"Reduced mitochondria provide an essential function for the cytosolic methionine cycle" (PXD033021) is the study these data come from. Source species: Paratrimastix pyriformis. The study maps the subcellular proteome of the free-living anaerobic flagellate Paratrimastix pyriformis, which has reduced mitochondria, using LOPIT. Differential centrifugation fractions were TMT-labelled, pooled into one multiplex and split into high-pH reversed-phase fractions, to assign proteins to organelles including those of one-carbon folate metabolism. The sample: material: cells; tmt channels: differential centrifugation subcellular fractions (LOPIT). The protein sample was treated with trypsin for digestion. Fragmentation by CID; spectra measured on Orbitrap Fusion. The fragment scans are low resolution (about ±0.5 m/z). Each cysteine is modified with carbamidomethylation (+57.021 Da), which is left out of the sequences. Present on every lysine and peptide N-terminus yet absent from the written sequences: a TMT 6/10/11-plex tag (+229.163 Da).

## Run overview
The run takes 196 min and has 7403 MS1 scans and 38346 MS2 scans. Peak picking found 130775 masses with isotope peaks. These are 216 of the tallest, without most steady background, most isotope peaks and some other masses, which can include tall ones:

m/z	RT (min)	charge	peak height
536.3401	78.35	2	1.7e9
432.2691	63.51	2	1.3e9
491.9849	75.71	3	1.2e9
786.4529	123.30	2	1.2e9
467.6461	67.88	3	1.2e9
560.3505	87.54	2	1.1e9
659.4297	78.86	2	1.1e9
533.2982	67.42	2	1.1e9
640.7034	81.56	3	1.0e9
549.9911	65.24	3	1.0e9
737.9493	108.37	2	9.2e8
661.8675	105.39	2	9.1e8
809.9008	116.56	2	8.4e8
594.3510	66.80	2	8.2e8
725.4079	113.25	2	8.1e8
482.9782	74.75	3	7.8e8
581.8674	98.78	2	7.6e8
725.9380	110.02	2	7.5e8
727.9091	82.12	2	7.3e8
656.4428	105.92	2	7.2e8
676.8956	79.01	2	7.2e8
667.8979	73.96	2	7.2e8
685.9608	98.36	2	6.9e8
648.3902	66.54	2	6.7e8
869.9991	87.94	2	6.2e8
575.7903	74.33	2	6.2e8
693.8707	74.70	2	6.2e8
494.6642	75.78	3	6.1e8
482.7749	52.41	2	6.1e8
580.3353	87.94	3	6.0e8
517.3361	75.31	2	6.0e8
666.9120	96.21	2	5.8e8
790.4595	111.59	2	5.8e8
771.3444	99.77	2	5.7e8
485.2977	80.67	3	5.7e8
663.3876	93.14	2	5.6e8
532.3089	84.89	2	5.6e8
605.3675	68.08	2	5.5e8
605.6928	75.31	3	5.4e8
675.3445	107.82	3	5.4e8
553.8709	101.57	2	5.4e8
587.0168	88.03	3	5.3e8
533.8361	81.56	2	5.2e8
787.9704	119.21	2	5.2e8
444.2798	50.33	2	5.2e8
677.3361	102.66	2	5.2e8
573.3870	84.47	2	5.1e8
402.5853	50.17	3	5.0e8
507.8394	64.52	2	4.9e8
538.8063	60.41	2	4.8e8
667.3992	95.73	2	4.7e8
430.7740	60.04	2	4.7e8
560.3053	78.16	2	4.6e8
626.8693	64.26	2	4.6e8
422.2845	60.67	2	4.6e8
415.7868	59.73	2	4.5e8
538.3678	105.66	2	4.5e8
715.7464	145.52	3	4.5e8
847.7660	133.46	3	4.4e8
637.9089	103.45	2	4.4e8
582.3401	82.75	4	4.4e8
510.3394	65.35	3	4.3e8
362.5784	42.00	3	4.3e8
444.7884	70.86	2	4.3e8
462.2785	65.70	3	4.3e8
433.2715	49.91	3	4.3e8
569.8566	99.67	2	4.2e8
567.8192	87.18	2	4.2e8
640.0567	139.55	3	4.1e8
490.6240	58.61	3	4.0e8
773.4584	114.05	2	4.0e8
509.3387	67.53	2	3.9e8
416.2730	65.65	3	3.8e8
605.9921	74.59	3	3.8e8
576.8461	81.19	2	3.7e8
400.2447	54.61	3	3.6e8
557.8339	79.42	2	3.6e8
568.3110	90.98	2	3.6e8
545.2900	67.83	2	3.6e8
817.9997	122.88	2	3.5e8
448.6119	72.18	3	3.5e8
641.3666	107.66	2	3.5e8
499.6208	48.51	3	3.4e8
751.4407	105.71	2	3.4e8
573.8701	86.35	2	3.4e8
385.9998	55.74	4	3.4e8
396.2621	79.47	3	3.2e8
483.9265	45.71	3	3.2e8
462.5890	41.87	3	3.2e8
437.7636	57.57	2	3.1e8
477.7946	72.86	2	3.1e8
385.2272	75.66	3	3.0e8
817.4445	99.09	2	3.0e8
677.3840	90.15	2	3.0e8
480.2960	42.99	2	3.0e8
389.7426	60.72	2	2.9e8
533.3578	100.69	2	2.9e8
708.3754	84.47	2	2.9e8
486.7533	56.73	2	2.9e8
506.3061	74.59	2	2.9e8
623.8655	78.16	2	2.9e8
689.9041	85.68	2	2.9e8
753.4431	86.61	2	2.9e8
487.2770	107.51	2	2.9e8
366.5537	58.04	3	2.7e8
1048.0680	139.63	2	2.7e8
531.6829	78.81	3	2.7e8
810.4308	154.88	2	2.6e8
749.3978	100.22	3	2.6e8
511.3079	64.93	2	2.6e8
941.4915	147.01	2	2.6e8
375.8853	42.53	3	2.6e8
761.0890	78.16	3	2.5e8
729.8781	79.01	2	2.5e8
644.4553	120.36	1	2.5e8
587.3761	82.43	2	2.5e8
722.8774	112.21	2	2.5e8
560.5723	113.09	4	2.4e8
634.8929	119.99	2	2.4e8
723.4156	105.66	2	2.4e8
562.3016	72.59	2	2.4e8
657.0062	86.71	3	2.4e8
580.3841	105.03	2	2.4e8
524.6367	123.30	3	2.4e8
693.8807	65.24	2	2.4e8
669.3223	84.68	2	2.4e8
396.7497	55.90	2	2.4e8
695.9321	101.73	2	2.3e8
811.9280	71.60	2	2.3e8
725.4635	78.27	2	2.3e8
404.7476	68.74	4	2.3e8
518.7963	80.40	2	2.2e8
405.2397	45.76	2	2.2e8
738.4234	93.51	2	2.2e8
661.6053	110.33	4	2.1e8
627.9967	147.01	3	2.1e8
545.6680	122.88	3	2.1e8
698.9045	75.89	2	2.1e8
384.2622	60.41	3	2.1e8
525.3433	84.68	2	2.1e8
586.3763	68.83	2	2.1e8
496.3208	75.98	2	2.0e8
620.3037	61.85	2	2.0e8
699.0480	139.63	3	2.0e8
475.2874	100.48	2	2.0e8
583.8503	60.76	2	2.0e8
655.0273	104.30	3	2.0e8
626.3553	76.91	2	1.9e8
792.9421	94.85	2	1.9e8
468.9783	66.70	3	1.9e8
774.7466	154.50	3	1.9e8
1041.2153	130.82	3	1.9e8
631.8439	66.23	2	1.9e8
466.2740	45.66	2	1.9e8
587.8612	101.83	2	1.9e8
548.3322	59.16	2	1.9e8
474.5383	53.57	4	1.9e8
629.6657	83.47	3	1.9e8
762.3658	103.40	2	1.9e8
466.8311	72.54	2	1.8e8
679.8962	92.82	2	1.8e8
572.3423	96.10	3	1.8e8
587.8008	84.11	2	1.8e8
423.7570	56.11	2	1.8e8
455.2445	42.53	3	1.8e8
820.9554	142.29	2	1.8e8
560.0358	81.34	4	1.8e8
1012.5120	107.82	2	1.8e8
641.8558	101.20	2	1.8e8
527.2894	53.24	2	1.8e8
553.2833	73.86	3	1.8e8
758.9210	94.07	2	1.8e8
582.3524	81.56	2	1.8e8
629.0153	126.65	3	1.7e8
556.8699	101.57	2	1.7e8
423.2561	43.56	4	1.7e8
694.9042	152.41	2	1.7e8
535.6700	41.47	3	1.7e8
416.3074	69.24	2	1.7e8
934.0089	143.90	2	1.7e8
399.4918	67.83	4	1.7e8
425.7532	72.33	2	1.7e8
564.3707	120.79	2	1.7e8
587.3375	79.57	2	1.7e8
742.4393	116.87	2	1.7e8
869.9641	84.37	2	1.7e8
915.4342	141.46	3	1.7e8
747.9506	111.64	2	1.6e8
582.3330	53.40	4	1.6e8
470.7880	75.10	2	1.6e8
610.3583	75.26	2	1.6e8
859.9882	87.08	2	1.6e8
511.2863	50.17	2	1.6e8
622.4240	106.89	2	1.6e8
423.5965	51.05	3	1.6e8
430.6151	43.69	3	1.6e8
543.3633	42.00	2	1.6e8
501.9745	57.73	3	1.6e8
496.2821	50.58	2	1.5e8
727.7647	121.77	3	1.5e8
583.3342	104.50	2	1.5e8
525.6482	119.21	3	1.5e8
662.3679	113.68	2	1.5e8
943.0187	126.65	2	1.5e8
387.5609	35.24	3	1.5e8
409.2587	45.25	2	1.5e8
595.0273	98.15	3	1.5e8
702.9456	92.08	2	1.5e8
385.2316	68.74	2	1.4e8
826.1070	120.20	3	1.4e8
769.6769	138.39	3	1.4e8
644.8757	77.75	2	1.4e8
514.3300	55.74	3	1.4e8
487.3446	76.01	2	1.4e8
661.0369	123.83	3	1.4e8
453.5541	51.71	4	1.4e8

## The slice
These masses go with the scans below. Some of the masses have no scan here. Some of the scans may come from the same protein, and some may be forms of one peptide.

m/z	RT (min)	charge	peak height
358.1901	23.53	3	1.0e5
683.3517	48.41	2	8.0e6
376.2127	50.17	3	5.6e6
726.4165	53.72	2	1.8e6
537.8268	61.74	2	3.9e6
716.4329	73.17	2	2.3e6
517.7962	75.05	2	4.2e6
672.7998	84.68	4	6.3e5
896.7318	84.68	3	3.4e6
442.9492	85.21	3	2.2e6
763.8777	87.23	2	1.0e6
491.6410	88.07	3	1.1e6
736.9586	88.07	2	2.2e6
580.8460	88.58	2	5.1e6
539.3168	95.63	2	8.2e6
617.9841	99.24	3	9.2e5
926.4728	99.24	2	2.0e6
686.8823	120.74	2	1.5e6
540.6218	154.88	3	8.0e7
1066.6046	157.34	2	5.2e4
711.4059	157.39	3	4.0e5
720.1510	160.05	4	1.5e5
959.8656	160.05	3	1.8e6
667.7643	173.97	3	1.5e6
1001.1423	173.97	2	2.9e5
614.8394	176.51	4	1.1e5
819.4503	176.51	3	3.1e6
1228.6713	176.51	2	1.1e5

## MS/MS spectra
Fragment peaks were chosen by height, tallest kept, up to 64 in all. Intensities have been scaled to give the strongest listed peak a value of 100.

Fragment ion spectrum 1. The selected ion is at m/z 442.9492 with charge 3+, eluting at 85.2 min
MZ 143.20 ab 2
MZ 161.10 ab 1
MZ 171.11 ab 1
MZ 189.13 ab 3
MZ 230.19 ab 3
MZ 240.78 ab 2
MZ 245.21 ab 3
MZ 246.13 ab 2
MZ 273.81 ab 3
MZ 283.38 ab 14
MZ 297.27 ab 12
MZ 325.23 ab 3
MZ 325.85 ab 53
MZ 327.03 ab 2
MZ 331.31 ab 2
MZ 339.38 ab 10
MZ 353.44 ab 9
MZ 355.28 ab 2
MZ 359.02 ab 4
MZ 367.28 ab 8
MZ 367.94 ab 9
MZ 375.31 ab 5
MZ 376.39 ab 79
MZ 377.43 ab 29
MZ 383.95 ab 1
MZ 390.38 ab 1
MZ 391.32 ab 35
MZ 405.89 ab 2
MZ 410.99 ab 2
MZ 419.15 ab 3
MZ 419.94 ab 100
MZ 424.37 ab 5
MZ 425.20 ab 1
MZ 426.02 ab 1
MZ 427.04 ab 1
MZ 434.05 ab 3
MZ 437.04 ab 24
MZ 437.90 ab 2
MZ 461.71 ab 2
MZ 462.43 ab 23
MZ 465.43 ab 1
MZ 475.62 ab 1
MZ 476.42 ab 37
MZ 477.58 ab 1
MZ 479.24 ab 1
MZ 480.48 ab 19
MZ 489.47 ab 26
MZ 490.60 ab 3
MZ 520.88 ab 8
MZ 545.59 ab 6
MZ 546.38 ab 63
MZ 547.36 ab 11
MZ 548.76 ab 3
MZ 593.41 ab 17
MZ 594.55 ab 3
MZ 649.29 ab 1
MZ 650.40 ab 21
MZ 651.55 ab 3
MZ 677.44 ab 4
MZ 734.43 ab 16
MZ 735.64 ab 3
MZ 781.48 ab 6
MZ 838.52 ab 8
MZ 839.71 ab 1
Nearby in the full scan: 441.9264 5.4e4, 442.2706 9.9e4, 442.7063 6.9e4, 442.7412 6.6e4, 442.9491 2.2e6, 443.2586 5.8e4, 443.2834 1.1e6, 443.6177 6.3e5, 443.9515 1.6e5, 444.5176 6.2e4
Proposed peptide: HLLGMGLK 99%
Protein: Carbohydrate kinase family protein (PAPYR_4994, A0ABQ8UK58)
Ion assignments:
  376.39 y1+
  489.47 y2+
  245.21 y2++
  546.38 y3+
  273.81 y3++
  677.44 y4+
  339.38 y4++
  734.43 y5+
  367.94 y5++
  424.37 y6++
  367.28 b1+
  480.48 b2+
  240.78 b2++
  593.41 b3+
  297.27 b3++
  650.40 b4+
  325.85 b4++
  781.48 b5+
  391.32 b5++
  838.52 b6+
  419.94 b6++
  476.42 b7++
  462.43 b2-H2O+
  437.04 parent-H2O+++
  377.43 y1+ 13C
  490.60 y2+ 13C
  547.36 y3+ 13C
  594.55 b3+ 13C
  651.55 b4+ 13C
  839.71 b6+ 13C

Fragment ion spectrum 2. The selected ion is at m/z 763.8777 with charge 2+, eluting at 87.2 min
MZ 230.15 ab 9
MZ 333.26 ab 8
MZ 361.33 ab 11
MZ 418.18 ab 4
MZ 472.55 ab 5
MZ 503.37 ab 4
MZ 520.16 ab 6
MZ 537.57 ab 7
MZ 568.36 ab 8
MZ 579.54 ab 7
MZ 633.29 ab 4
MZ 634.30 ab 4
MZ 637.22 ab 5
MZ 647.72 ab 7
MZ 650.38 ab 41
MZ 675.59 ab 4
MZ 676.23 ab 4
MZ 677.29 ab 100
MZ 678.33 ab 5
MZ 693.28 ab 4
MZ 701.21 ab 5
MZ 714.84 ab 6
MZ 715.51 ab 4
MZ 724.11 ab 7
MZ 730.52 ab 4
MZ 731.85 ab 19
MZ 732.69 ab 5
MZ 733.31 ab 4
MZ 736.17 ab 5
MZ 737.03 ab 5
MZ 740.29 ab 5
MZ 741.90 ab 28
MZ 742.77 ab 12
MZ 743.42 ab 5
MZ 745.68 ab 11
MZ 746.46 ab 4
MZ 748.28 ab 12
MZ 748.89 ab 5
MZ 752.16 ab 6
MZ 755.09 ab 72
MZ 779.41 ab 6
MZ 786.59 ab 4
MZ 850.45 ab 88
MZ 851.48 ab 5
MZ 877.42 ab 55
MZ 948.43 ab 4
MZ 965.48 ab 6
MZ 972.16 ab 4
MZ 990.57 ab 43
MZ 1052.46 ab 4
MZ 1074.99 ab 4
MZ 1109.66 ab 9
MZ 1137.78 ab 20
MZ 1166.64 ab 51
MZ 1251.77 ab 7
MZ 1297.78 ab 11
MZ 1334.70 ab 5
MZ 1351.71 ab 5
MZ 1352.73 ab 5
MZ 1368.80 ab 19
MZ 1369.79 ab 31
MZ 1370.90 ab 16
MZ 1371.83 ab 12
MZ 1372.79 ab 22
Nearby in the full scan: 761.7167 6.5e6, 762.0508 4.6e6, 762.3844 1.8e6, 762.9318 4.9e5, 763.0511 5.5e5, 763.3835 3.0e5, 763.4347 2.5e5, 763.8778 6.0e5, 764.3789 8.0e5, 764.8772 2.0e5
Proposed peptide: MGGSDAEIFNTR 99%
Protein: Peptidase c14 caspase catalytic subunit p20 (PAPYR_9199, A0ABQ8U8X9)
Ion assignments:
  650.38 y5+
  779.41 y6+
  850.45 y7+
  965.48 y8+
  1052.46 y9+
  1109.66 y10+
  1166.64 y11+
  361.33 b1+
  418.18 b2+
  677.29 b5+
  748.28 b6+
  877.42 b7+
  990.57 b8+
  1137.78 b9+
  1251.77 b10+
  1352.73 b11+
  730.52 b6-H2O+
  1334.70 b11-H2O+
  333.26 a1+
  755.09 parent-H2O++
  678.33 b5+ 13C
  851.48 y7+ 13C

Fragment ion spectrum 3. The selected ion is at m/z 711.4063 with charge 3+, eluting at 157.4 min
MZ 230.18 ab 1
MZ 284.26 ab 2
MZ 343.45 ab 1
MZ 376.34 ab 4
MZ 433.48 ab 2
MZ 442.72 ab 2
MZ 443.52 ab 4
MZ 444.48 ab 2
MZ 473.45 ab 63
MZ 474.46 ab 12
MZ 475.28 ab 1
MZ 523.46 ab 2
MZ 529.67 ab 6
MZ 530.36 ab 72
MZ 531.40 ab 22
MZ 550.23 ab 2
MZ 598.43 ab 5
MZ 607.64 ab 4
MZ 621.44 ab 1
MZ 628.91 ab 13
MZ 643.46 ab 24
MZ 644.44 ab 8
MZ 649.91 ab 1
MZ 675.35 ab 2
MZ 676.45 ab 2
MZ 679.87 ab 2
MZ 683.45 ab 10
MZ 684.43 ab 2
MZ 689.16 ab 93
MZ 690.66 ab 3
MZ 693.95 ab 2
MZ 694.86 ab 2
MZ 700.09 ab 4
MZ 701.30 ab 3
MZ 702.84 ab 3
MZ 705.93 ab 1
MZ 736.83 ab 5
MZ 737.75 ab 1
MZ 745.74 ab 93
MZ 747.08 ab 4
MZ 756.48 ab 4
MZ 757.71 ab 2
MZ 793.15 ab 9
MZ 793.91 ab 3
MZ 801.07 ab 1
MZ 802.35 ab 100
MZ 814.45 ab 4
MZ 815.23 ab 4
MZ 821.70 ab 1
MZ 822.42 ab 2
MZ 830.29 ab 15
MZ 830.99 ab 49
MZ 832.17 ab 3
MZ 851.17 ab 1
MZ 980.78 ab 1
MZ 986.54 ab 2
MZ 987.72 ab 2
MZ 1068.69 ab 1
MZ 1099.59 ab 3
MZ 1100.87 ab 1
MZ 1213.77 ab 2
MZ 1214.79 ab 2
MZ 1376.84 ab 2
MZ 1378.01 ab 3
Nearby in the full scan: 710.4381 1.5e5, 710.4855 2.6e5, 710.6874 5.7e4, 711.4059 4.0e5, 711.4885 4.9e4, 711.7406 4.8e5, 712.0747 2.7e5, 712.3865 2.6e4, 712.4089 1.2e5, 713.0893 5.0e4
Proposed peptide: EDNLIGDLNYLIGPK 99%
Protein: DNA 3'-5' helicase (PAPYR_10231, A0ABQ8UBD3)
Ion assignments:
  376.34 y1+
  473.45 y2+
  530.36 y3+
  643.46 y4+
  756.48 y5+
  814.45 b5+
  986.54 b7+
  1099.59 b8+
  1213.77 b9+
  689.16 b10++
  745.74 b11++
  802.35 b12++
  683.45 b4-H2O+
  598.43 b9-H2O++
  793.15 b12-H2O++
  830.29 y13++ or b13++
  474.46 y2+ 13C
  531.40 y3+ 13C
  644.44 y4+ 13C
  684.43 b4-H2O+ 13C
  987.72 b7+ 13C

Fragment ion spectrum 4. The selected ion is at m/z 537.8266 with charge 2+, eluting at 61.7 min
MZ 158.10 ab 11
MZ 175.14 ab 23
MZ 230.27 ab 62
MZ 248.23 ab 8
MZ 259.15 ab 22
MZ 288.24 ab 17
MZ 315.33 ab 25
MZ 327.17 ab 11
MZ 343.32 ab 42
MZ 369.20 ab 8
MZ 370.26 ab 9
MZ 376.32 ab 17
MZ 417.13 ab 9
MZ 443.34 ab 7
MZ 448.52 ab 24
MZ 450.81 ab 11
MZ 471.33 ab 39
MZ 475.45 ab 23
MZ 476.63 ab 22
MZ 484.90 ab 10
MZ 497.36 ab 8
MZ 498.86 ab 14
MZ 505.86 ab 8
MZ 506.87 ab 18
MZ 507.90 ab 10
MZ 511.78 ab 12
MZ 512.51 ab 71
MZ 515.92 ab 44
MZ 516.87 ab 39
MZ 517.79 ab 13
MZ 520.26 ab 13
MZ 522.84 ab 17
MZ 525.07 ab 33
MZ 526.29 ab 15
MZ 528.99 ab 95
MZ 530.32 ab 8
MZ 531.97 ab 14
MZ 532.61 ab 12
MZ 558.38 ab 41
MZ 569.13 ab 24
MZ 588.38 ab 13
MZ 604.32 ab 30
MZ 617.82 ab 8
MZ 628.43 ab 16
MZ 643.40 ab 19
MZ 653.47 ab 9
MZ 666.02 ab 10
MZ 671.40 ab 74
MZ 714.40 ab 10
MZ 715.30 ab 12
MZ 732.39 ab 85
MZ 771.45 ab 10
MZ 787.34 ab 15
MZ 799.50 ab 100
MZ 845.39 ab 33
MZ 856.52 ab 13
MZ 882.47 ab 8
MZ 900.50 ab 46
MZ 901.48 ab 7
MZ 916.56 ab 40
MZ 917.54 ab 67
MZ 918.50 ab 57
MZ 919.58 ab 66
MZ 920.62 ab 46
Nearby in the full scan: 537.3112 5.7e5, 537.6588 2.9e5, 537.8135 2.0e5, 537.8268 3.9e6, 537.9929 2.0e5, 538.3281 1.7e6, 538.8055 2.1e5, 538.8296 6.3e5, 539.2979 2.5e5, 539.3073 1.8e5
Proposed peptide: LQSLQTR 98%
Protein: Ubiquitin carboxyl-terminal hydrolase 47 (PAPYR_2406, A0ABQ8UQC4)
Ion assignments:
  175.14 y1+
  604.32 y5+
  732.39 y6+
  343.32 b1+
  471.33 b2+
  558.38 b3+
  671.40 b4+
  799.50 b5+
  900.50 b6+
  158.10 y1-NH3+
  714.40 y6-H2O+
  653.47 b4-H2O+
  882.47 b6-H2O+
  315.33 a1+
  443.34 a2+
  530.32 a3+
  643.40 a4+
  771.45 a5+
  259.15 y2-NH3+ or y4++
  528.99 parent-H2O++
  901.48 b6+ 13C

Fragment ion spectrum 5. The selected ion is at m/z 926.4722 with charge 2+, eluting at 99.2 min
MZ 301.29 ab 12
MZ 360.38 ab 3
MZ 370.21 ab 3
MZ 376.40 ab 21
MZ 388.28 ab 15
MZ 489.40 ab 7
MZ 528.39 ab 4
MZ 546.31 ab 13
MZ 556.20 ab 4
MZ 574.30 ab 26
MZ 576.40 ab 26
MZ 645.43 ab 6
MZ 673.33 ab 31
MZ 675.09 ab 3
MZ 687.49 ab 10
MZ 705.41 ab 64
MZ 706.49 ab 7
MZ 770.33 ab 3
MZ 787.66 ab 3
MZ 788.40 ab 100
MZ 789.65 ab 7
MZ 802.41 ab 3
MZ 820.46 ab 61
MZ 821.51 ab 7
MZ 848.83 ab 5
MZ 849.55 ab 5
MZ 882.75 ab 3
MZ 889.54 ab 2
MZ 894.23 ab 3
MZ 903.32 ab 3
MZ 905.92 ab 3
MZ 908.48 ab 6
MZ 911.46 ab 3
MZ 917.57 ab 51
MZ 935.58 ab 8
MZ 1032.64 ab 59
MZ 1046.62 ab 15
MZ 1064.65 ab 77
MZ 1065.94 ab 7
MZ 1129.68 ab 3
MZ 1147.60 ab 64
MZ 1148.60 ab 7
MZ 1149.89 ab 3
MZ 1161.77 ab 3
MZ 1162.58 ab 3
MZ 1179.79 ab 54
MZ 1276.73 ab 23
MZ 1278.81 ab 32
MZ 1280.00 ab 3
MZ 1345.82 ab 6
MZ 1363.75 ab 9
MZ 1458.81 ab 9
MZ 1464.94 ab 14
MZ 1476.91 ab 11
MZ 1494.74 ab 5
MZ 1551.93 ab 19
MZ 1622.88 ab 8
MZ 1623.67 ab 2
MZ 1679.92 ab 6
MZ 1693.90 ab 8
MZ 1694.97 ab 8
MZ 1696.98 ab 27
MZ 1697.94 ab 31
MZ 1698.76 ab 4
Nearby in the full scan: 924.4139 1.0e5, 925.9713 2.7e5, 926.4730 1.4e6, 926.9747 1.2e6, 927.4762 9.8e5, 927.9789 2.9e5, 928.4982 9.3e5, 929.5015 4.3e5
Proposed peptide: ASWVDEDDESLK 99%
Protein: U3 small nucleolar RNA-associated protein 18 (PAPYR_4973, A0ABQ8UPA9)
Ion assignments:
  376.40 y1+
  489.40 y2+
  576.40 y3+
  705.41 y4+
  820.46 y5+
  935.58 y6+
  1064.65 y7+
  1179.79 y8+
  1278.81 y9+
  1464.94 y10+
  1551.93 y11+
  301.29 b1+
  388.28 b2+
  574.30 b3+
  673.33 b4+
  788.40 b5+
  1032.64 b7+
  1147.60 b8+
  1276.73 b9+
  1363.75 b10+
  1476.91 b11+
  687.49 y4-H2O+
  802.41 y5-H2O+
  1046.62 y7-H2O+
  1161.77 y8-H2O+
  1162.58 y8-NH3+
  370.21 b2-H2O+
  770.33 b5-H2O+
  1129.68 b8-H2O+
  1345.82 b10-H2O+
  1458.81 b11-H2O+
  360.38 a2+
  546.31 a3+
  645.43 a4+
  889.54 a6+
  706.49 y4+ 13C
  821.51 y5+ 13C
  1148.60 b8+ 13C
  1280.00 y9+ 13C

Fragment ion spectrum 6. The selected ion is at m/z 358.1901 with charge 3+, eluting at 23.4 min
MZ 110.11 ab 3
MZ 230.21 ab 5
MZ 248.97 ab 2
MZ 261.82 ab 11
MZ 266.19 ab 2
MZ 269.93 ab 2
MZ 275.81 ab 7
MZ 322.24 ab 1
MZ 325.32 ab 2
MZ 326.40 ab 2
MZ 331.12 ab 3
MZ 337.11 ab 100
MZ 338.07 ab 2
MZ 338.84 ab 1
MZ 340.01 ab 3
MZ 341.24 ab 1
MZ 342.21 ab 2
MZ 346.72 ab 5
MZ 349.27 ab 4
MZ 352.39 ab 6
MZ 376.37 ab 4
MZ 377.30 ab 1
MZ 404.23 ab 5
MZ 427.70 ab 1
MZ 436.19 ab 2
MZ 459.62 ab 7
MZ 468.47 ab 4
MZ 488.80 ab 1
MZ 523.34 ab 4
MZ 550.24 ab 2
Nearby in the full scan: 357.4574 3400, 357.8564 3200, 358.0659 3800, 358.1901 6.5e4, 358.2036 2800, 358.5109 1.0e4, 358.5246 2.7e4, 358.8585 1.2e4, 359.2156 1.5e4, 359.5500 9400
Proposed peptide: no peptide assigned

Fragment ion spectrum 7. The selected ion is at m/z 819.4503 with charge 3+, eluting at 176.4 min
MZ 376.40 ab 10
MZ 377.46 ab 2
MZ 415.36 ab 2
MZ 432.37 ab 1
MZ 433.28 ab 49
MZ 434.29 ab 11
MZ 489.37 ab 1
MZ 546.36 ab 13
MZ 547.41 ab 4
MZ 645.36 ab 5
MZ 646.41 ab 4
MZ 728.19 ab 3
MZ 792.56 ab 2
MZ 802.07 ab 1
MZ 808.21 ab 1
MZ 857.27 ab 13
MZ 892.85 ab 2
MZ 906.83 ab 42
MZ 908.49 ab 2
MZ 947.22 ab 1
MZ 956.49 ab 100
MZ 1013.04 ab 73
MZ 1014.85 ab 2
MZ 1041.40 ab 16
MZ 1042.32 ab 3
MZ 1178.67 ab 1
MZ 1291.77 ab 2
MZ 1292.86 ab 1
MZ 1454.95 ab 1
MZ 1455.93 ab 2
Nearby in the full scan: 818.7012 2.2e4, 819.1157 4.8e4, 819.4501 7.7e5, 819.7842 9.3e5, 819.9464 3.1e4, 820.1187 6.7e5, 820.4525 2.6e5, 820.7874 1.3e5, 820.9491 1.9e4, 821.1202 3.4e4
Proposed peptide: STQELFDQLYEEVVLGK 90%
Protein: Ubiquitin carboxyl-terminal hydrolase 47 (PAPYR_2406, A0ABQ8UQC4)
Ion assignments:
  376.40 y1+
  433.28 y2+
  645.36 y4+
  1178.67 b8+
  1291.77 b9+
  728.19 b10++
  792.56 b11++
  857.27 b12++
  906.83 b13++
  1041.40 b16++
  415.36 y2-H2O+
  546.36 y3+ or b3+
  377.46 y1+ 13C
  434.29 y2+ 13C
  1292.86 b9+ 13C

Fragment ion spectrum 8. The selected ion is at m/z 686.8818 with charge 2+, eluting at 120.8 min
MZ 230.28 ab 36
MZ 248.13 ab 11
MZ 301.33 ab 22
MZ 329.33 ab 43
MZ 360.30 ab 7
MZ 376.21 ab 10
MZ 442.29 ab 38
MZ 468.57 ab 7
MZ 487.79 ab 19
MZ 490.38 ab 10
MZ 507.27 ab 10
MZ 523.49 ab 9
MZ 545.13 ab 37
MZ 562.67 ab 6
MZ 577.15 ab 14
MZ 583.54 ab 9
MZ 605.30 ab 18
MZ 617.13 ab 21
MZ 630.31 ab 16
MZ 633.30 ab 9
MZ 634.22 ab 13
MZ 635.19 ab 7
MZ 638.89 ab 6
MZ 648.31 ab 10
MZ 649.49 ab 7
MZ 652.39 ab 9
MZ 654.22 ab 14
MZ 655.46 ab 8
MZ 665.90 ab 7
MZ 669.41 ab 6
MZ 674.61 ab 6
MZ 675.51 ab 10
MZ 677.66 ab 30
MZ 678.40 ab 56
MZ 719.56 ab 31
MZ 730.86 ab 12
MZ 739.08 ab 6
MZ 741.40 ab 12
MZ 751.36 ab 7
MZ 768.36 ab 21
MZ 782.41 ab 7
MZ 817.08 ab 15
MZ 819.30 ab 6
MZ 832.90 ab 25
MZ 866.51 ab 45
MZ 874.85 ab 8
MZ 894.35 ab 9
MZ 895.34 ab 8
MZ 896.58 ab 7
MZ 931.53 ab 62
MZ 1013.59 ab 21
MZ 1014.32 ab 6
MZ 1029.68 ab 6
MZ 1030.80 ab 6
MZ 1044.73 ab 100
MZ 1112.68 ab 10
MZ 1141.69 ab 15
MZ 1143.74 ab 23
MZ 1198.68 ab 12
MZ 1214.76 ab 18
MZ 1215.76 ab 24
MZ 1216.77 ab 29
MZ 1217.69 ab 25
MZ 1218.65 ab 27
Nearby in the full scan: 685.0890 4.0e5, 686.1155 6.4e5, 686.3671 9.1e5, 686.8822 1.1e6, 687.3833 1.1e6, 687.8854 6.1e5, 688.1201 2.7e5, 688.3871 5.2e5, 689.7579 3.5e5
Proposed peptide: VIYNFFQGR 99%
Protein: PCI domain protein (PAPYR_10634, A0ABQ8U5I9)
Ion assignments:
  360.30 y3+
  507.27 y4+
  654.22 y5+
  768.36 y6+
  931.53 y7+
  1044.73 y8+
  329.33 b1+
  442.29 b2+
  605.30 b3+
  719.56 b4+
  866.51 b5+
  1013.59 b6+
  1141.69 b7+
  1198.68 b8+
  490.38 y4-NH3+
  751.36 y6-NH3+
  301.33 a1+
  677.66 parent-H2O++

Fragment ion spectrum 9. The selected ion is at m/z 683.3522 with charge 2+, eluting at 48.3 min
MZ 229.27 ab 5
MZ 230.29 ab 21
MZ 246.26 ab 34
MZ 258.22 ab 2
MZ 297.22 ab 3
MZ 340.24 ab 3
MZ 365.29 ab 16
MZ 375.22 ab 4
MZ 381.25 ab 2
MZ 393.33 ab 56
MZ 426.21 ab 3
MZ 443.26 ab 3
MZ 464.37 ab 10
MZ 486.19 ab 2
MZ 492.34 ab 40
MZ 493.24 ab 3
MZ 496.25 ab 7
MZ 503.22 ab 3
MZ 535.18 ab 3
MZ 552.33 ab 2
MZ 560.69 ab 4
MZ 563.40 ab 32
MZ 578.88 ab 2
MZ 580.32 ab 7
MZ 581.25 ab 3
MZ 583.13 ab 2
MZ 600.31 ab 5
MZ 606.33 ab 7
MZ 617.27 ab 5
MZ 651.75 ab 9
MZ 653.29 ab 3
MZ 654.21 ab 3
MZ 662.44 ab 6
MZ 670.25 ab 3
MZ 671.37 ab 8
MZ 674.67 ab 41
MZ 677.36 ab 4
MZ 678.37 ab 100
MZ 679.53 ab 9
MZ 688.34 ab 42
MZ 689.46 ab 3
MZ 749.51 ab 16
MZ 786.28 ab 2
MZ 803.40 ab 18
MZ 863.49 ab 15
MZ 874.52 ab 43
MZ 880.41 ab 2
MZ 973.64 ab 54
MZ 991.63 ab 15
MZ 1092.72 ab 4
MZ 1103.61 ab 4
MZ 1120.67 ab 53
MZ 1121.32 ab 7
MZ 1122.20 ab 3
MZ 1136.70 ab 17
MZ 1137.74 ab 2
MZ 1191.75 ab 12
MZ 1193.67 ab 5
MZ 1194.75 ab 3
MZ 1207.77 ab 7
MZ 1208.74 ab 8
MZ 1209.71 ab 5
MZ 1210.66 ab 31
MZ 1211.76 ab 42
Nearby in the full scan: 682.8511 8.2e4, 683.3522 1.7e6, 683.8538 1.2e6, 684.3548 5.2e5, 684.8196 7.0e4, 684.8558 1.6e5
Proposed peptide: YVADANQEAR 99%
Protein: U3 small nucleolar RNA-associated protein 18 (PAPYR_4973, A0ABQ8UPA9)
Ion assignments:
  246.26 y2+
  375.22 y3+
  503.22 y4+
  688.34 y6+
  803.40 y7+
  874.52 y8+
  973.64 y9+
  393.33 b1+
  492.34 b2+
  563.40 b3+
  678.37 b4+
  749.51 b5+
  863.49 b6+
  991.63 b7+
  1120.67 b8+
  1191.75 b9+
  229.27 y2-NH3+
  600.31 y5-NH3+
  671.37 y6-NH3+
  1103.61 b8-NH3+
  365.29 a1+
  464.37 a2+
  1092.72 a8+
  674.67 parent-H2O++
  493.24 b2+ 13C
  679.53 b4+ 13C
  689.46 y6+ 13C

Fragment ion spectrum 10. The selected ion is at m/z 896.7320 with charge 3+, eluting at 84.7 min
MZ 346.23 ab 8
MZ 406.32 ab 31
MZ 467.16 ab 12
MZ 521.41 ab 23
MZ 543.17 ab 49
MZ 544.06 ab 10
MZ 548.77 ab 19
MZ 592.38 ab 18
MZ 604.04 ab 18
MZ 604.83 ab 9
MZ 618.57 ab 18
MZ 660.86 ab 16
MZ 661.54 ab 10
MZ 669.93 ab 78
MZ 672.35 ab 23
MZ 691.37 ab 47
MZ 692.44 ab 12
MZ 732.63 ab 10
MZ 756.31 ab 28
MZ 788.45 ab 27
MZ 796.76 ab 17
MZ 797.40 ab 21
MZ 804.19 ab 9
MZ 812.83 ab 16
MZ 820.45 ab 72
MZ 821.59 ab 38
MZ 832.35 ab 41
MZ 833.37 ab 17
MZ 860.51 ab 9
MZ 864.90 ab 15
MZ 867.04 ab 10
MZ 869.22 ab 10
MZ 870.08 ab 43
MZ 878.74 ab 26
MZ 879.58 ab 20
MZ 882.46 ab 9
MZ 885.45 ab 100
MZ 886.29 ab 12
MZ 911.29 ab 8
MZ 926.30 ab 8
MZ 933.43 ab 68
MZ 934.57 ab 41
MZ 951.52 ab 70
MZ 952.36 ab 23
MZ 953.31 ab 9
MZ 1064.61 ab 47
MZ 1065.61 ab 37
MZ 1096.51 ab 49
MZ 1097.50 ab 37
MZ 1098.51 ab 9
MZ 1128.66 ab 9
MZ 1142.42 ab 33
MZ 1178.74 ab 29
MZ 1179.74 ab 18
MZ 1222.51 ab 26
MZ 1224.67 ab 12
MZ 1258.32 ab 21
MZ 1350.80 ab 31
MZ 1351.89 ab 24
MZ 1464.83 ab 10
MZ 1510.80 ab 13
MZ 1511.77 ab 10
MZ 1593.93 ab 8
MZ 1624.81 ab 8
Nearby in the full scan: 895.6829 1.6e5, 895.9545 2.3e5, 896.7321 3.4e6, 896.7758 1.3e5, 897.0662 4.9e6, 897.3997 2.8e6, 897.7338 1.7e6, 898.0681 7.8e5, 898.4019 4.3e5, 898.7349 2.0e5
Proposed peptide: YQAVEMLNGDNQYTCEHCAR 99%
Protein: Ubiquitin carboxyl-terminal hydrolase 47 (PAPYR_2406, A0ABQ8UQC4)
Ion assignments:
  406.32 y3+
  543.17 y4+
  672.35 y5+
  832.35 y6+
  933.43 y7+
  1096.51 y8+
  548.77 y8++
  1224.67 y9+
  669.93 y10++
  1624.81 y13+
  812.83 y13++
  521.41 b2+
  592.38 b3+
  691.37 b4+
  346.23 b4++
  820.45 b5+
  951.52 b6+
  1064.61 b7+
  1178.74 b8+
  1350.80 b10+
  1464.83 b11+
  878.74 b13++
  1142.42 b17++
  1222.51 b18++
  860.51 y14-H2O++
  660.86 y10-H2O++ or y16-H2O+++
  544.06 y4+ 13C
  692.44 b4+ 13C
  821.59 b5+ 13C
  833.37 y6+ 13C
  934.57 y7+ 13C
  952.36 b6+ 13C
  1065.61 b7+ 13C
  1097.50 y8+ 13C
  1179.74 b8+ 13C
  1351.89 b10+ 13C

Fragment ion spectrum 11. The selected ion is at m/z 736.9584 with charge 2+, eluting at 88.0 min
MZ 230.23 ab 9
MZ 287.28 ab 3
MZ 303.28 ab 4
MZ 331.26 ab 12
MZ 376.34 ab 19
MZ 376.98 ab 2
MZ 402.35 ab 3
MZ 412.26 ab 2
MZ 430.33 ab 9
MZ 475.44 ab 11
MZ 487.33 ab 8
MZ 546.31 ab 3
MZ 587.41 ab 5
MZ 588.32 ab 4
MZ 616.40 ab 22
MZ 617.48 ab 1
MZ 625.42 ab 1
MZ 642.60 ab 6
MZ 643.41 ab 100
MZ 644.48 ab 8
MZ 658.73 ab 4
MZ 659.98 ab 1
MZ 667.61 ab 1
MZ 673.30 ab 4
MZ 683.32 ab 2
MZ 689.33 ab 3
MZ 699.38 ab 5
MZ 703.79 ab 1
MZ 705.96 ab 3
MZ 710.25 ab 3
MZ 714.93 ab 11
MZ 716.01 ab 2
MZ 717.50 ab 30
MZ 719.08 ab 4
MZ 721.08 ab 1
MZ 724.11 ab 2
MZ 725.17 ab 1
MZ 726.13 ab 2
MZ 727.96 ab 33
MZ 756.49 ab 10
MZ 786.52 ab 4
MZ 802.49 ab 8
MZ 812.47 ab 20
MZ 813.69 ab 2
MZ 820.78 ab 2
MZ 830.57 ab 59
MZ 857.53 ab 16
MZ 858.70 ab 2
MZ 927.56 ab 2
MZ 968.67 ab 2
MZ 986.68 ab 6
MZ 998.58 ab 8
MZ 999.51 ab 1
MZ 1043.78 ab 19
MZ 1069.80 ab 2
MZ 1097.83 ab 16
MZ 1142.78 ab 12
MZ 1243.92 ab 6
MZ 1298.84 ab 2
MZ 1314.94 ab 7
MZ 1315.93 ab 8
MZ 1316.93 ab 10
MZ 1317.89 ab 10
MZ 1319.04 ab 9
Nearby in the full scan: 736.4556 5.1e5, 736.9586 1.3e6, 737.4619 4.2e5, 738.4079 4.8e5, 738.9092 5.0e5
Proposed peptide: TVGETIPAVK 99%
Protein: Prefoldin subunit 2 (PAPYR_923, A0ABQ8UT66)
Ion assignments:
  376.34 y1+
  475.44 y2+
  546.31 y3+
  643.41 y4+
  756.49 y5+
  857.53 y6+
  986.68 y7+
  1043.78 y8+
  1142.78 y9+
  331.26 b1+
  430.33 b2+
  487.33 b3+
  616.40 b4+
  717.50 b5+
  830.57 b6+
  927.56 b7+
  998.58 b8+
  1097.83 b9+
  968.67 y7-H2O+
  699.38 b5-H2O+
  812.47 b6-H2O+
  303.28 a1+
  402.35 a2+
  802.49 a6+
  727.96 parent-H2O++
  617.48 b4+ 13C
  644.48 y4+ 13C
  858.70 y6+ 13C
  999.51 b8+ 13C

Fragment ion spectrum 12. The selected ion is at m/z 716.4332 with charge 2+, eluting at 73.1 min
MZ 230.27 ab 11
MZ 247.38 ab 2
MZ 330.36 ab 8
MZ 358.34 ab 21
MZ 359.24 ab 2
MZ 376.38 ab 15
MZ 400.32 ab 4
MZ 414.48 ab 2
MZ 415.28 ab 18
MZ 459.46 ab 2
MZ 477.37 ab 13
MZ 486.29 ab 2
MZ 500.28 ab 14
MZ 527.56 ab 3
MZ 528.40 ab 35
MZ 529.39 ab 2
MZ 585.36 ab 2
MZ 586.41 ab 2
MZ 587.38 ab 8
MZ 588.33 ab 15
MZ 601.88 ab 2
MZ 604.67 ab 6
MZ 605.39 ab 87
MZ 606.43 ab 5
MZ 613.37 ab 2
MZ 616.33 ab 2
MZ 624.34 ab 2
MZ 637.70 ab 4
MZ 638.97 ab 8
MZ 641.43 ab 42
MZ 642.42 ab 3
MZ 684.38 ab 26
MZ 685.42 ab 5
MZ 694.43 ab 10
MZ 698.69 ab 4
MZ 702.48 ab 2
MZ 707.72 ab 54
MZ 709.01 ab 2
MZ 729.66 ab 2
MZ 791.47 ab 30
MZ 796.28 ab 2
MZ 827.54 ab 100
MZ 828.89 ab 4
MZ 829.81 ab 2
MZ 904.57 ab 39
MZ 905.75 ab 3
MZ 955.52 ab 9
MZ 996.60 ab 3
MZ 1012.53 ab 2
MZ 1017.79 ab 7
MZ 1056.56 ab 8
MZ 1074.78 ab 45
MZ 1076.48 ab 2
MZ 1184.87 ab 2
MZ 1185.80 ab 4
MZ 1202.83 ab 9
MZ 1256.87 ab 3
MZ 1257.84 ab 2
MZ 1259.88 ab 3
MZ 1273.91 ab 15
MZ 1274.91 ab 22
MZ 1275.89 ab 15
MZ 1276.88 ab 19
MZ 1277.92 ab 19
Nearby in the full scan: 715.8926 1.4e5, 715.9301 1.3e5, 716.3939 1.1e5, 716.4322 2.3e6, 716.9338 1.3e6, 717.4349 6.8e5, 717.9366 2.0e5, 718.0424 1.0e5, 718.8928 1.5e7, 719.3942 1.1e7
Proposed peptide: QGILADQTK 99%
Protein: Ubiquitin carboxyl-terminal hydrolase 47 (PAPYR_2406, A0ABQ8UQC4)
Ion assignments:
  376.38 y1+
  477.37 y2+
  605.39 y3+
  791.47 y5+
  904.57 y6+
  1017.79 y7+
  1074.78 y8+
  415.28 b2+
  528.40 b3+
  641.43 b4+
  827.54 b6+
  955.52 b7+
  1056.56 b8+
  587.38 y3-H2O+
  588.33 y3-NH3+
  702.48 y4-H2O+
  624.34 b4-NH3+
  694.43 b5-H2O+
  330.36 a1+
  500.28 a3+
  613.37 a4+
  358.34 b1+ or y1-H2O+
  707.72 parent-H2O++
  529.39 b3+ 13C
  606.43 y3+ 13C
  642.42 b4+ 13C
  905.75 y6+ 13C

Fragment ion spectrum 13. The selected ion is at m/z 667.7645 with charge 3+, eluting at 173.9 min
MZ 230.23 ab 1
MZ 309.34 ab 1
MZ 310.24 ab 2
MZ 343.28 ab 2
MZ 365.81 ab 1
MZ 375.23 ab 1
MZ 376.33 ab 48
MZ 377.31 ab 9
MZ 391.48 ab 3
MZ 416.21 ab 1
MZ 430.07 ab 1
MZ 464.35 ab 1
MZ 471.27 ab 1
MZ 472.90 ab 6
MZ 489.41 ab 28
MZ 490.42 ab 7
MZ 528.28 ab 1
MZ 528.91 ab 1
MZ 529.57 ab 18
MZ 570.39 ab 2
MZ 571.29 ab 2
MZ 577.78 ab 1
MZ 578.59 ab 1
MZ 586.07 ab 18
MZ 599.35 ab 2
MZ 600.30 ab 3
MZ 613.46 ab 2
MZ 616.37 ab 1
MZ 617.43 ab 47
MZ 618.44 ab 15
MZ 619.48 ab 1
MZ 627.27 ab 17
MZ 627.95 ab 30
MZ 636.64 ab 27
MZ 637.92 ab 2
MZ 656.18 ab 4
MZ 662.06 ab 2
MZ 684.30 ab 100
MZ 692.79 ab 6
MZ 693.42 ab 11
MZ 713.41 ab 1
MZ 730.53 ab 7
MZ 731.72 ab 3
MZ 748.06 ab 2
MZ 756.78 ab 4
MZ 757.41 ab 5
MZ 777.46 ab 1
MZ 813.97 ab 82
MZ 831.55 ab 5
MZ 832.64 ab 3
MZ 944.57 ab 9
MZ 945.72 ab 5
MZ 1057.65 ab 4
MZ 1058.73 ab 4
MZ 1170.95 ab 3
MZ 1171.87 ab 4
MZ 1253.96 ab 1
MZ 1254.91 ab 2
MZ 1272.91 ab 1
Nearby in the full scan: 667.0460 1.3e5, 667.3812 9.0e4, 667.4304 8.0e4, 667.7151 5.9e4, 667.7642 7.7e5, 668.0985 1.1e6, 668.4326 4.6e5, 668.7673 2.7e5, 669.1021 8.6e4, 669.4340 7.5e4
Proposed peptide: LVELPYLLTIQLK 99%
Protein: Ubiquitin carboxyl-terminal hydrolase 47 (PAPYR_2406, A0ABQ8UQC4)
Ion assignments:
  376.33 y1+
  489.41 y2+
  617.43 y3+
  730.53 y4+
  831.55 y5+
  343.28 b1+
  586.07 b8++
  636.64 b9++
  693.42 b10++
  813.97 b12++
  599.35 y3-H2O+
  600.30 y3-NH3+
  627.27 b9-H2O++
  529.57 y7++ or b7++
  684.30 b10-H2O++ or b4+
  944.57 b6+ or y6+
  377.31 y1+ 13C
  490.42 y2+ 13C
  618.44 y3+ 13C
  731.72 y4+ 13C
  832.64 y5+ 13C

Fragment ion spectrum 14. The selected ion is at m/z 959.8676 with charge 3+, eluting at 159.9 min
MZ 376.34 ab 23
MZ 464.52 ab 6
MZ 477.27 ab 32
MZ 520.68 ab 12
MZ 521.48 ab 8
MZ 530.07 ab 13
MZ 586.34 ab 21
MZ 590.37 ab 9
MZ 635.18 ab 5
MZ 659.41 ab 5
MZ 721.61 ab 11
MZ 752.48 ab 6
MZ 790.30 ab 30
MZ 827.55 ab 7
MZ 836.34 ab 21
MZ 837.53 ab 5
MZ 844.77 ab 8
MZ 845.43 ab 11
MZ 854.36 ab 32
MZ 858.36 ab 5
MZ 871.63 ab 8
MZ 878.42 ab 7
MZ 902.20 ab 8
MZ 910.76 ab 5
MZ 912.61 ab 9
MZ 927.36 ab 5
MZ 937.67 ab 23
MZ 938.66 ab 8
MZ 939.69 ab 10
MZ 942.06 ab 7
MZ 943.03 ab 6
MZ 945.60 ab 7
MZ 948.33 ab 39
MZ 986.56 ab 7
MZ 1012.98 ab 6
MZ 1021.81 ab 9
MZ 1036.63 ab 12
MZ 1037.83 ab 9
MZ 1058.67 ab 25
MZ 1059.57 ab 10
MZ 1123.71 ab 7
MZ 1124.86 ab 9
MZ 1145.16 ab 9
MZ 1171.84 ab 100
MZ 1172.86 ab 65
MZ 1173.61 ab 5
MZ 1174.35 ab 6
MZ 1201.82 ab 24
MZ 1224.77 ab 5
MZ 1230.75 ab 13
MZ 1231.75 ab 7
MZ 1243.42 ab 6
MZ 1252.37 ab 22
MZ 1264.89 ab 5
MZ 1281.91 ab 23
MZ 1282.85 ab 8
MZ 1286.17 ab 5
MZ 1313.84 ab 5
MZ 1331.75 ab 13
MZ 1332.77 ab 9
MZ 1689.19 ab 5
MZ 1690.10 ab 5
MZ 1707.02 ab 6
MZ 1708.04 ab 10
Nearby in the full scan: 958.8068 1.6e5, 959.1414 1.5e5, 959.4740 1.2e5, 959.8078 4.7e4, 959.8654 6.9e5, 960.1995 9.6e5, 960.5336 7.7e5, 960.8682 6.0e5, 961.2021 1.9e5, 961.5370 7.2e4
Proposed peptide: WATAQASLLPGGTIGTSVTDMLTK 99%
Protein: Ubiquitin carboxyl-terminal hydrolase 47 (PAPYR_2406, A0ABQ8UQC4)
Ion assignments:
  376.34 y1+
  477.27 y2+
  590.37 y3+
  721.61 y4+
  836.34 y5+
  937.67 y6+
  1036.63 y7+
  1123.71 y8+
  1224.77 y9+
  1281.91 y10+
  1707.02 y15+
  854.36 y15++
  910.76 y16++
  659.41 b4+
  858.36 b6+
  945.60 b7+
  1058.67 b8+
  530.07 b8++
  1171.84 b9+
  827.55 b15++
  1021.81 b19++
  790.30 b14-H2O++
  912.61 b17-H2O++
  845.43 y15-H2O++ or y15-NH3++
  837.53 y5+ 13C
  938.66 y6+ 13C
  1037.83 y7+ 13C
  1059.57 b8+ 13C
  1172.86 b9+ 13C
  1282.85 y10+ 13C

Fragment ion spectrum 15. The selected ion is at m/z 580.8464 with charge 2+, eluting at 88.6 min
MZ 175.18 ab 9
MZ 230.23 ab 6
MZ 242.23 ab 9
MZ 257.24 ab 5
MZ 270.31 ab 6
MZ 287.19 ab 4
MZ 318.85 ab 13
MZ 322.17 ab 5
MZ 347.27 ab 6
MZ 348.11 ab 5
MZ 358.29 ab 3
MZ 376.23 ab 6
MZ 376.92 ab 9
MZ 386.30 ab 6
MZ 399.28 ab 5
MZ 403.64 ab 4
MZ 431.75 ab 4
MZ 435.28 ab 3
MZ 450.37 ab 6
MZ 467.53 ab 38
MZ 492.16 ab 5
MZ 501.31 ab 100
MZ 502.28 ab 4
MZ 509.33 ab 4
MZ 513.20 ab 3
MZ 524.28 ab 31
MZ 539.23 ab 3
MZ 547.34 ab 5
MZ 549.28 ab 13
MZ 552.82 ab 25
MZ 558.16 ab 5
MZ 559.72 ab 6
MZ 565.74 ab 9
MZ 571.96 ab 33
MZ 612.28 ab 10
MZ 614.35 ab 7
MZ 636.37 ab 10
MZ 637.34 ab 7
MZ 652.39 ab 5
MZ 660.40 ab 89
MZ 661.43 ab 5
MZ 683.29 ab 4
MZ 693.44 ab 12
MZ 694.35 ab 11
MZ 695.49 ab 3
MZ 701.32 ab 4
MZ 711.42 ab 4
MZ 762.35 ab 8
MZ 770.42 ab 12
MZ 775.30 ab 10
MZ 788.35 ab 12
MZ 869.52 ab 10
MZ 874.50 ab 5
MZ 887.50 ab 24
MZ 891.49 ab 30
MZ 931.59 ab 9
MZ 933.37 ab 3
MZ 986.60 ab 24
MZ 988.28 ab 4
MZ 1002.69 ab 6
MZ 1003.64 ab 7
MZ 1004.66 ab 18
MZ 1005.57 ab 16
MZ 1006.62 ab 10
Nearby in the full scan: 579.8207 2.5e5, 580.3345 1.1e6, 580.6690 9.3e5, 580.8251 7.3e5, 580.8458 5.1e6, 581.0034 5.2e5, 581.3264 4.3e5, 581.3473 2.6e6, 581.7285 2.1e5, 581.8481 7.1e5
Proposed peptide: GVDISSVVR 99%
Protein: Carbohydrate kinase family protein (PAPYR_4994, A0ABQ8UK58)
Ion assignments:
  175.18 y1+
  547.34 y5+
  660.40 y6+
  775.30 y7+
  874.50 y8+
  287.19 b1+
  386.30 b2+
  501.31 b3+
  614.35 b4+
  701.32 b5+
  788.35 b6+
  887.50 b7+
  986.60 b8+
  257.24 y2-NH3+
  683.29 b5-H2O+
  770.42 b6-H2O+
  869.52 b7-H2O+
  358.29 a2+
  571.96 parent-H2O++
  502.28 b3+ 13C
  661.43 y6+ 13C

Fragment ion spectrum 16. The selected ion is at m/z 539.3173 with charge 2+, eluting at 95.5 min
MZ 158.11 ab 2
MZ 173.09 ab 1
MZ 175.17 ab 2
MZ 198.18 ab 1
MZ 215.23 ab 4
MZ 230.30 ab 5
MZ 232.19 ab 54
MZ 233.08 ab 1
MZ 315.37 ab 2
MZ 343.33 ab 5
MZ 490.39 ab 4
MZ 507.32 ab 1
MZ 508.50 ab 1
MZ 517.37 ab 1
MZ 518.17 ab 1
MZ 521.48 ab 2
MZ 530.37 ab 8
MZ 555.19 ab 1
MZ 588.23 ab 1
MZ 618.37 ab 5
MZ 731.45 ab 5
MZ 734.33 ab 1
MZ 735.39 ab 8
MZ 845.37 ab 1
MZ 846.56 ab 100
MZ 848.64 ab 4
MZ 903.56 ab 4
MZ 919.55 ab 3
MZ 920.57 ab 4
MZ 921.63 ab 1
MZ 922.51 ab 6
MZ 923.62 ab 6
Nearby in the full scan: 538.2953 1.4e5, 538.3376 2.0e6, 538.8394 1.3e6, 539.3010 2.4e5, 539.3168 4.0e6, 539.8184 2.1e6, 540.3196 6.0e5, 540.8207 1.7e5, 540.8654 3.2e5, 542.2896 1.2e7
Proposed peptide: LFQIDGR 99%
Protein: U3 small nucleolar RNA-associated protein 18 (PAPYR_4973, A0ABQ8UPA9)
Ion assignments:
  175.17 y1+
  232.19 y2+
  735.39 y6+
  343.33 b1+
  490.39 b2+
  618.37 b3+
  731.45 b4+
  846.56 b5+
  903.56 b6+
  158.11 y1-NH3+
  215.23 y2-NH3+
  315.37 a1+
  530.37 parent-H2O++

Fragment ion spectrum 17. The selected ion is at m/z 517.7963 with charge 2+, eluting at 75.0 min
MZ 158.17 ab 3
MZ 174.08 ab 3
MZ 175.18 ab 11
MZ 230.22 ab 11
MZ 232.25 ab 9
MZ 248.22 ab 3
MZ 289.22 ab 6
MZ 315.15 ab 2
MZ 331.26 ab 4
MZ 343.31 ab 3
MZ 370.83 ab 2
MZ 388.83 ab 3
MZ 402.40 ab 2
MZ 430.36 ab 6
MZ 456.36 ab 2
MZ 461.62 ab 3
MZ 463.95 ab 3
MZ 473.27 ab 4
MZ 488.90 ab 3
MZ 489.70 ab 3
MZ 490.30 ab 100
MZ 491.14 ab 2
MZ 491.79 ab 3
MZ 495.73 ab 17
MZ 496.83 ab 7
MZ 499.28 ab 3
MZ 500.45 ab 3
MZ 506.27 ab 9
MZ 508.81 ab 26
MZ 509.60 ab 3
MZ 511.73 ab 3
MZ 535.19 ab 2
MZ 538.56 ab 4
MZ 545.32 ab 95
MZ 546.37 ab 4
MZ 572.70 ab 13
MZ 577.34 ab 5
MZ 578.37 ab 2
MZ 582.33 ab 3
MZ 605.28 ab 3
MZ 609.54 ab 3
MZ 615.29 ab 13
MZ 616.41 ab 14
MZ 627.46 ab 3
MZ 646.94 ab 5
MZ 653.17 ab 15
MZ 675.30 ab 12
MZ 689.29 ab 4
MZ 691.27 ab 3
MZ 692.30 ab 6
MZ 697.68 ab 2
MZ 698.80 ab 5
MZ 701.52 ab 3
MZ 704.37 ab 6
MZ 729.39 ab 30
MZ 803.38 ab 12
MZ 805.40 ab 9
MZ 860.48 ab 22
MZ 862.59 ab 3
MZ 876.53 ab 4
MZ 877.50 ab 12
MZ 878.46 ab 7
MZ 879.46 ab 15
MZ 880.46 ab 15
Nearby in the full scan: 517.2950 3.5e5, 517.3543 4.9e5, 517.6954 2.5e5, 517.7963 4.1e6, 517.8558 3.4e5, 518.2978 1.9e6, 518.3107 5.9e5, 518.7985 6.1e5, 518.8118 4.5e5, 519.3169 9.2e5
Proposed peptide: LSDFPAR 60%; alternatively anything else 40%
Protein: Uncharacterized protein (PAPYR_12265, A0ABQ8U7J1), if the peptide is right
Ion assignments:
  175.18 y1+
  490.30 y4+
  605.28 y5+
  430.36 b2+
  545.32 b3+
  860.48 b6+
  158.17 y1-NH3+
  473.27 y4-NH3+
  675.30 y6-NH3+
  402.40 a2+
  508.81 parent-H2O++
  491.14 y4+ 13C
  546.37 b3+ 13C

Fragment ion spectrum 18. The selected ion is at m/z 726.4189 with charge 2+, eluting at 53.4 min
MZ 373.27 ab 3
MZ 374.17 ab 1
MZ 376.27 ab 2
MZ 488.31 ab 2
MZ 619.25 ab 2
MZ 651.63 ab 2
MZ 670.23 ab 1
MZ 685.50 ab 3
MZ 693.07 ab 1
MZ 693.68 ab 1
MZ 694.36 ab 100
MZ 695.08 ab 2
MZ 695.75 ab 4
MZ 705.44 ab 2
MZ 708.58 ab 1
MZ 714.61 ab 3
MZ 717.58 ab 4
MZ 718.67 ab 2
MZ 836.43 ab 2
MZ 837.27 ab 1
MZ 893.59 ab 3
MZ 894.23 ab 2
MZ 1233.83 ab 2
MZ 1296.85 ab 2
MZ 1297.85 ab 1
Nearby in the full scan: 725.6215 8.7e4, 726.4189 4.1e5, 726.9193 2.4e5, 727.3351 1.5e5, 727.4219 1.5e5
Proposed peptide: TM[+15.9949]QQVGSVK 90%
Protein: U3 small nucleolar RNA-associated protein 18 (PAPYR_4973, A0ABQ8UPA9)
Ion assignments:
  376.27 y1+

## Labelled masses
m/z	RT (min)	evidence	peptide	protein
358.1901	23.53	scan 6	unknown	-
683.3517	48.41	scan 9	YVADANQEAR	U3 small nucleolar RNA-associated protein 18 (A0ABQ8UPA9)
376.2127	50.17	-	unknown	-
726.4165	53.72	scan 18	TM[+15.9949]QQVGSVK	U3 small nucleolar RNA-associated protein 18 (A0ABQ8UPA9)
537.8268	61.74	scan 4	LQSLQTR	Ubiquitin carboxyl-terminal hydrolase 47 (A0ABQ8UQC4)
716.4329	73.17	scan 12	QGILADQTK	Ubiquitin carboxyl-terminal hydrolase 47 (A0ABQ8UQC4)
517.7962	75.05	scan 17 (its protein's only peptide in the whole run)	LSDFPAR (uncertain)	Uncharacterized protein (A0ABQ8U7J1), if the peptide is right (rests on one peptide)
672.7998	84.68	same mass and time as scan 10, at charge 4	YQAVEMLNGDNQYTCEHCAR	Ubiquitin carboxyl-terminal hydrolase 47 (A0ABQ8UQC4)
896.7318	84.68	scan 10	YQAVEMLNGDNQYTCEHCAR	Ubiquitin carboxyl-terminal hydrolase 47 (A0ABQ8UQC4)
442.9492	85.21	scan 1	HLLGMGLK	Carbohydrate kinase family protein (A0ABQ8UK58)
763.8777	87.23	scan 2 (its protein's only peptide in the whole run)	MGGSDAEIFNTR	Peptidase c14 caspase catalytic subunit p20 (A0ABQ8U8X9) (rests on one peptide)
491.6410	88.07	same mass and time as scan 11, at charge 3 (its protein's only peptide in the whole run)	TVGETIPAVK	Prefoldin subunit 2 (A0ABQ8UT66) (rests on one peptide)
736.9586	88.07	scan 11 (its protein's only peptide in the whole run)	TVGETIPAVK	Prefoldin subunit 2 (A0ABQ8UT66) (rests on one peptide)
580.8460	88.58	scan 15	GVDISSVVR	Carbohydrate kinase family protein (A0ABQ8UK58)
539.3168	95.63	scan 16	LFQIDGR	U3 small nucleolar RNA-associated protein 18 (A0ABQ8UPA9)
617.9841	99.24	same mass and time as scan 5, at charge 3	ASWVDEDDESLK	U3 small nucleolar RNA-associated protein 18 (A0ABQ8UPA9)
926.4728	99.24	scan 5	ASWVDEDDESLK	U3 small nucleolar RNA-associated protein 18 (A0ABQ8UPA9)
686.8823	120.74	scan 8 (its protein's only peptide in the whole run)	VIYNFFQGR	PCI domain protein (A0ABQ8U5I9) (rests on one peptide)
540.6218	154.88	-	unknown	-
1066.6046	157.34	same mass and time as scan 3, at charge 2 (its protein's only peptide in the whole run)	EDNLIGDLNYLIGPK	DNA 3'-5' helicase (A0ABQ8UBD3) (rests on one peptide)
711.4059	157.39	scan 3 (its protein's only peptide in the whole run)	EDNLIGDLNYLIGPK	DNA 3'-5' helicase (A0ABQ8UBD3) (rests on one peptide)
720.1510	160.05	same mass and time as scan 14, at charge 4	WATAQASLLPGGTIGTSVTDMLTK	Ubiquitin carboxyl-terminal hydrolase 47 (A0ABQ8UQC4)
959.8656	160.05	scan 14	WATAQASLLPGGTIGTSVTDMLTK	Ubiquitin carboxyl-terminal hydrolase 47 (A0ABQ8UQC4)
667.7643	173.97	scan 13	LVELPYLLTIQLK	Ubiquitin carboxyl-terminal hydrolase 47 (A0ABQ8UQC4)
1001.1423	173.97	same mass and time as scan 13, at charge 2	LVELPYLLTIQLK	Ubiquitin carboxyl-terminal hydrolase 47 (A0ABQ8UQC4)
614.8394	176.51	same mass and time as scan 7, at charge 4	STQELFDQLYEEVVLGK	Ubiquitin carboxyl-terminal hydrolase 47 (A0ABQ8UQC4)
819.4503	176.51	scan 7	STQELFDQLYEEVVLGK	Ubiquitin carboxyl-terminal hydrolase 47 (A0ABQ8UQC4)
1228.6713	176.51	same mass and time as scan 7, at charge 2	STQELFDQLYEEVVLGK	Ubiquitin carboxyl-terminal hydrolase 47 (A0ABQ8UQC4)

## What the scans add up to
- Scans 1 and 15: 2 peptides of Carbohydrate kinase family protein (PAPYR_4994, A0ABQ8UK58). These scans cover residues 99-107 and 231-238 of its 351 residues.
- Scans 4, 7, 10, 12, 13 and 14: 6 peptides of Ubiquitin carboxyl-terminal hydrolase 47 (PAPYR_2406, A0ABQ8UQC4). These scans cover residues 162-170, 218-248, 581-600, 610-622 and 817-833 of its 1023 residues.
- Scans 5, 9, 16 and 18: 4 peptides of U3 small nucleolar RNA-associated protein 18 (PAPYR_4973, A0ABQ8UPA9). These scans cover residues 48-59, 191-200, 228-234 and 338-346 of its 521 residues.